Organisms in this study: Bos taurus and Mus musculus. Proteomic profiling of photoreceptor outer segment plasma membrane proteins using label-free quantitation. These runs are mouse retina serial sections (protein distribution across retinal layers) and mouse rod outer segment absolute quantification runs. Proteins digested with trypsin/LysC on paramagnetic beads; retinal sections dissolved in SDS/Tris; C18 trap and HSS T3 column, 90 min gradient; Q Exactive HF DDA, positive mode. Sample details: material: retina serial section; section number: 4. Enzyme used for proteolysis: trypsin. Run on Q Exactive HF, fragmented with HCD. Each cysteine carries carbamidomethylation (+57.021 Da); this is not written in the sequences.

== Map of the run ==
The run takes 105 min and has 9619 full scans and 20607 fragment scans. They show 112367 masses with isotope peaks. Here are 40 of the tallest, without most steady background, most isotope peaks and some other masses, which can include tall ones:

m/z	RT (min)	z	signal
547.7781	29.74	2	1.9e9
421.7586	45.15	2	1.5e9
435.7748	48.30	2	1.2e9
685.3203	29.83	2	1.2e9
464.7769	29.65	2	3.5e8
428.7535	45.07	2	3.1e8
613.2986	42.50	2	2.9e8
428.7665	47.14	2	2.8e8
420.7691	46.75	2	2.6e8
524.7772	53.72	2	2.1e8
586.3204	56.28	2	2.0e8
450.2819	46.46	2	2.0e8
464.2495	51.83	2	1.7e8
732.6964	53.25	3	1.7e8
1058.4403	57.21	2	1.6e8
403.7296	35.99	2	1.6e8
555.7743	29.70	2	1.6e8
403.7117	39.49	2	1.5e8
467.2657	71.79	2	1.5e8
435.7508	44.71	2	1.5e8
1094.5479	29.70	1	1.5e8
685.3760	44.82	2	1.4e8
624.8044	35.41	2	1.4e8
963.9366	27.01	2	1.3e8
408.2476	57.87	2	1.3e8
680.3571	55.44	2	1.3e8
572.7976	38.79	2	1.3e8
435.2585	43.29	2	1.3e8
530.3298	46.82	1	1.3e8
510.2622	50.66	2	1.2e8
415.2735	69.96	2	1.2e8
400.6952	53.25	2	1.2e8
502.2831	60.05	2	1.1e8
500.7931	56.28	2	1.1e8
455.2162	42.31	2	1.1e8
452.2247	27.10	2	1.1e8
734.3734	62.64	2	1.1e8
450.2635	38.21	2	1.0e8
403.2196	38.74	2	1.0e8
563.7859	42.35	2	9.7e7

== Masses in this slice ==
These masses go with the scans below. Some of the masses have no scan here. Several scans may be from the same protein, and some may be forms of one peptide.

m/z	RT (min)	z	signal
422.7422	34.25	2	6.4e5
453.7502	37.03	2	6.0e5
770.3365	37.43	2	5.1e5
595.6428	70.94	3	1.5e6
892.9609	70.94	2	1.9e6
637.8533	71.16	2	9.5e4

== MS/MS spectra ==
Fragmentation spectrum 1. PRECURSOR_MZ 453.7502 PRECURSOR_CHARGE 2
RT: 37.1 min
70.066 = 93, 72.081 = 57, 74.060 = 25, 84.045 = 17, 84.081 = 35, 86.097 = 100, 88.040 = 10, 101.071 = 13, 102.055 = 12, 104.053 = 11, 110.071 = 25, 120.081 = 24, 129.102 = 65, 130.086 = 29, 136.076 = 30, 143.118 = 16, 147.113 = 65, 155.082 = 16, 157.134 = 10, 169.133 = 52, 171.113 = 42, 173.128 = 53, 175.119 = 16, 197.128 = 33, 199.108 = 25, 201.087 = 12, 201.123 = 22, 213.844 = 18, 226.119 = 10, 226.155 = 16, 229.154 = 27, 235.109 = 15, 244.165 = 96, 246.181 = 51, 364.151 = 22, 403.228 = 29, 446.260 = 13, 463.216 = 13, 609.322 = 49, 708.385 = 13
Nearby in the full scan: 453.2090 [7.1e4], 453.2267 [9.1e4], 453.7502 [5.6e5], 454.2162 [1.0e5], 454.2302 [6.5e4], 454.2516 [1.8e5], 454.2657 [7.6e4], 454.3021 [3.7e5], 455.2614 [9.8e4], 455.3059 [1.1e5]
Peak labels: y1 at 147.11, y2 at 246.18, y4 at 446.26, y5 at 609.32, y6 at 708.39, y7^2 at 403.23, b2 at 199.11, y1-H2O at 129.10, y1-NH3 at 130.09, y2-NH3 at 229.15, a1 at 74.06, a2 at 171.11, PV-CO internal at 169.13, PV internal at 197.13, AE internal at 201.09, YA internal at 235.11, YAE internal at 364.15, VYAE internal at 463.22, P immonium at 70.07, V immonium at 72.08, E-H2O immonium at 84.05, K-NH3 immonium at 84.08, E immonium at 102.06, Y immonium at 136.08
Assignment: TPVYAEVK
P(correct): 99%

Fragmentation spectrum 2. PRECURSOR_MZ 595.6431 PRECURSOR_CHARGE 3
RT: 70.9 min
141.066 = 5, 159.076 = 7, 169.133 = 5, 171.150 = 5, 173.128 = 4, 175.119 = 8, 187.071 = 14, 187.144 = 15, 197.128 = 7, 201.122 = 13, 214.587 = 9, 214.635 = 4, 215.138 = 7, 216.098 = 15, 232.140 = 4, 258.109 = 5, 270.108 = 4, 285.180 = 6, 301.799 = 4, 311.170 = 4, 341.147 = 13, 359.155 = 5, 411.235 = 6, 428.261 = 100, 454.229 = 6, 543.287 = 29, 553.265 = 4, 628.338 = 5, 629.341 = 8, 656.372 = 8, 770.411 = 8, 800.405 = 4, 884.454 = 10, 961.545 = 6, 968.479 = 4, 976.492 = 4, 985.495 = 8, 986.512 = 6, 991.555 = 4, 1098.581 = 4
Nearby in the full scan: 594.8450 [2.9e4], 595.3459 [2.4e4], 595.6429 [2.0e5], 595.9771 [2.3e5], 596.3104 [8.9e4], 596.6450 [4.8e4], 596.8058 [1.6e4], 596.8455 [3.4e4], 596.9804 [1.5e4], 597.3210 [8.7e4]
Peak labels: y1 at 175.12, y2 at 232.14, y4 at 428.26, y4^2 at 214.64, y5 at 543.29, y6 at 656.37, y7 at 770.41, y8 at 884.45, y9 at 985.50, y10 at 1098.58, b2 at 187.07, b3 at 258.11, b4 at 359.16, b8 at 800.41, y4-NH3 at 411.24, y9-NH3 at 968.48, b4-H2O at 341.15, b5-H2O at 454.23, a2 at 159.08, PV-CO internal at 169.13, LS-CO internal at 173.13, TL-CO internal at 187.14, PV internal at 197.13, LS internal at 201.12, TL internal at 215.14, SQ internal at 216.10
Assignment: ADATLSQITNNIDPVGR
P(correct): 99%

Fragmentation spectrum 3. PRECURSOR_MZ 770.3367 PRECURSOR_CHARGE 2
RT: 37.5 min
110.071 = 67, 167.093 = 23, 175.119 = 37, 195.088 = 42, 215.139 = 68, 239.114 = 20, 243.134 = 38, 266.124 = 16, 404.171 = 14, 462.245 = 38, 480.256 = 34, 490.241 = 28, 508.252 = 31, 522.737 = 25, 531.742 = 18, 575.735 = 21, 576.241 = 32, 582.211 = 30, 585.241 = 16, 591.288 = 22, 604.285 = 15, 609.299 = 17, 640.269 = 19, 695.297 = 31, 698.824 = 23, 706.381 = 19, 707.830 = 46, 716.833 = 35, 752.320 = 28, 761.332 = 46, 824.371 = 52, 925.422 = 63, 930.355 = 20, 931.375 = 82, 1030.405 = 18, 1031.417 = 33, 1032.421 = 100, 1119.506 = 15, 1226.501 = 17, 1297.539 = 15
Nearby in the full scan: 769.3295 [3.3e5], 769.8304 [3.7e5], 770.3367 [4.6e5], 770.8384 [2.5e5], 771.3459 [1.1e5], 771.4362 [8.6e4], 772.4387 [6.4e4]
Peak labels: -
Assignment: no confident match

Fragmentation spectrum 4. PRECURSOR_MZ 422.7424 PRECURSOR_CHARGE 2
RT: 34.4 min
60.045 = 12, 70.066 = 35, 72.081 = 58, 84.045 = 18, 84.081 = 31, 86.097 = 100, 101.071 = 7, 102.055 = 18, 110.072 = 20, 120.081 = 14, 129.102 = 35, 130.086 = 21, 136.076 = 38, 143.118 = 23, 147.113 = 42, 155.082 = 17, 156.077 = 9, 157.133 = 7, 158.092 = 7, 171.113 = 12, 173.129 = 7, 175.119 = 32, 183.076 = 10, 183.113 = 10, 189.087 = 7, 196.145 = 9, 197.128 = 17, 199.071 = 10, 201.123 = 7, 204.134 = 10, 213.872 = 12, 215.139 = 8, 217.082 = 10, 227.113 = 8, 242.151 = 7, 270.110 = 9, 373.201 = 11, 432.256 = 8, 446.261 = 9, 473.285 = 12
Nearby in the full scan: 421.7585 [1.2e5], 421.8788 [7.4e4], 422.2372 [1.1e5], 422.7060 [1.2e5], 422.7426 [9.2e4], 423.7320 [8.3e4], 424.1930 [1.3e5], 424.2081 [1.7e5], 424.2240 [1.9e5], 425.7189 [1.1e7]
Peak labels: y1 at 147.11, y2 at 204.13, y4 at 446.26, b2 at 171.11, y1-H2O at 129.10, y1-NH3 at 130.09, a2 at 143.12, V immonium at 72.08, E-H2O immonium at 84.05, K-NH3 immonium at 84.08, L/I immonium at 86.10, E immonium at 102.06
Assignment: VAEVLEGK
P(correct): 95%

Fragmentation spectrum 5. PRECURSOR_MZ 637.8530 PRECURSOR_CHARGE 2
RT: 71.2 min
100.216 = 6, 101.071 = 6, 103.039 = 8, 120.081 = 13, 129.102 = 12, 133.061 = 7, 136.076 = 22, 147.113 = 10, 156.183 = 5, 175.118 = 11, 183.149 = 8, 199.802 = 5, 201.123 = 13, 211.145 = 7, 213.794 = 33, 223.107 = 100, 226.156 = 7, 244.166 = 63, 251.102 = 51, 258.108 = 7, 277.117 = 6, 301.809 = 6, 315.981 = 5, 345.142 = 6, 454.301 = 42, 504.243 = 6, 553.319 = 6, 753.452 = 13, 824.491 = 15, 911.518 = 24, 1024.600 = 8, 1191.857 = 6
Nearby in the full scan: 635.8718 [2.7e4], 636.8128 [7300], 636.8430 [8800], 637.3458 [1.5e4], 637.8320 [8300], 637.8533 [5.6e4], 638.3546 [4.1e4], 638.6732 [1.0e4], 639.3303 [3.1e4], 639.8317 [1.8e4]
Peak labels: y1 at 147.11, y2 at 244.17, y4 at 454.30, y7 at 753.45, y8 at 824.49, y9 at 911.52, y10 at 1024.60, b2 at 251.10, y1-H2O at 129.10, y2-H2O at 226.16, b5-H2O at 504.24, a2 at 223.11, IP-CO internal at 183.15, LS internal at 201.12, IP internal at 211.15, AGE internal at 258.11, SAGE internal at 345.14, Y immonium at 136.08
Assignment: SYLSAGEIPLPK
P(correct): 99%

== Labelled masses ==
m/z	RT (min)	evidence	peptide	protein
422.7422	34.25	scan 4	VAEVLEGK	Aarsd1
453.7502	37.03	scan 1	TPVYAEVK	Ago2 (or a close relative)
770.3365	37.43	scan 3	unassigned	-
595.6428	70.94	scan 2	ADATLSQITNNIDPVGR	Gnb1
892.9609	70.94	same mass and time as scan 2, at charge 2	ADATLSQITNNIDPVGR	Gnb1
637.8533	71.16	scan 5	SYLSAGEIPLPK	Gpr107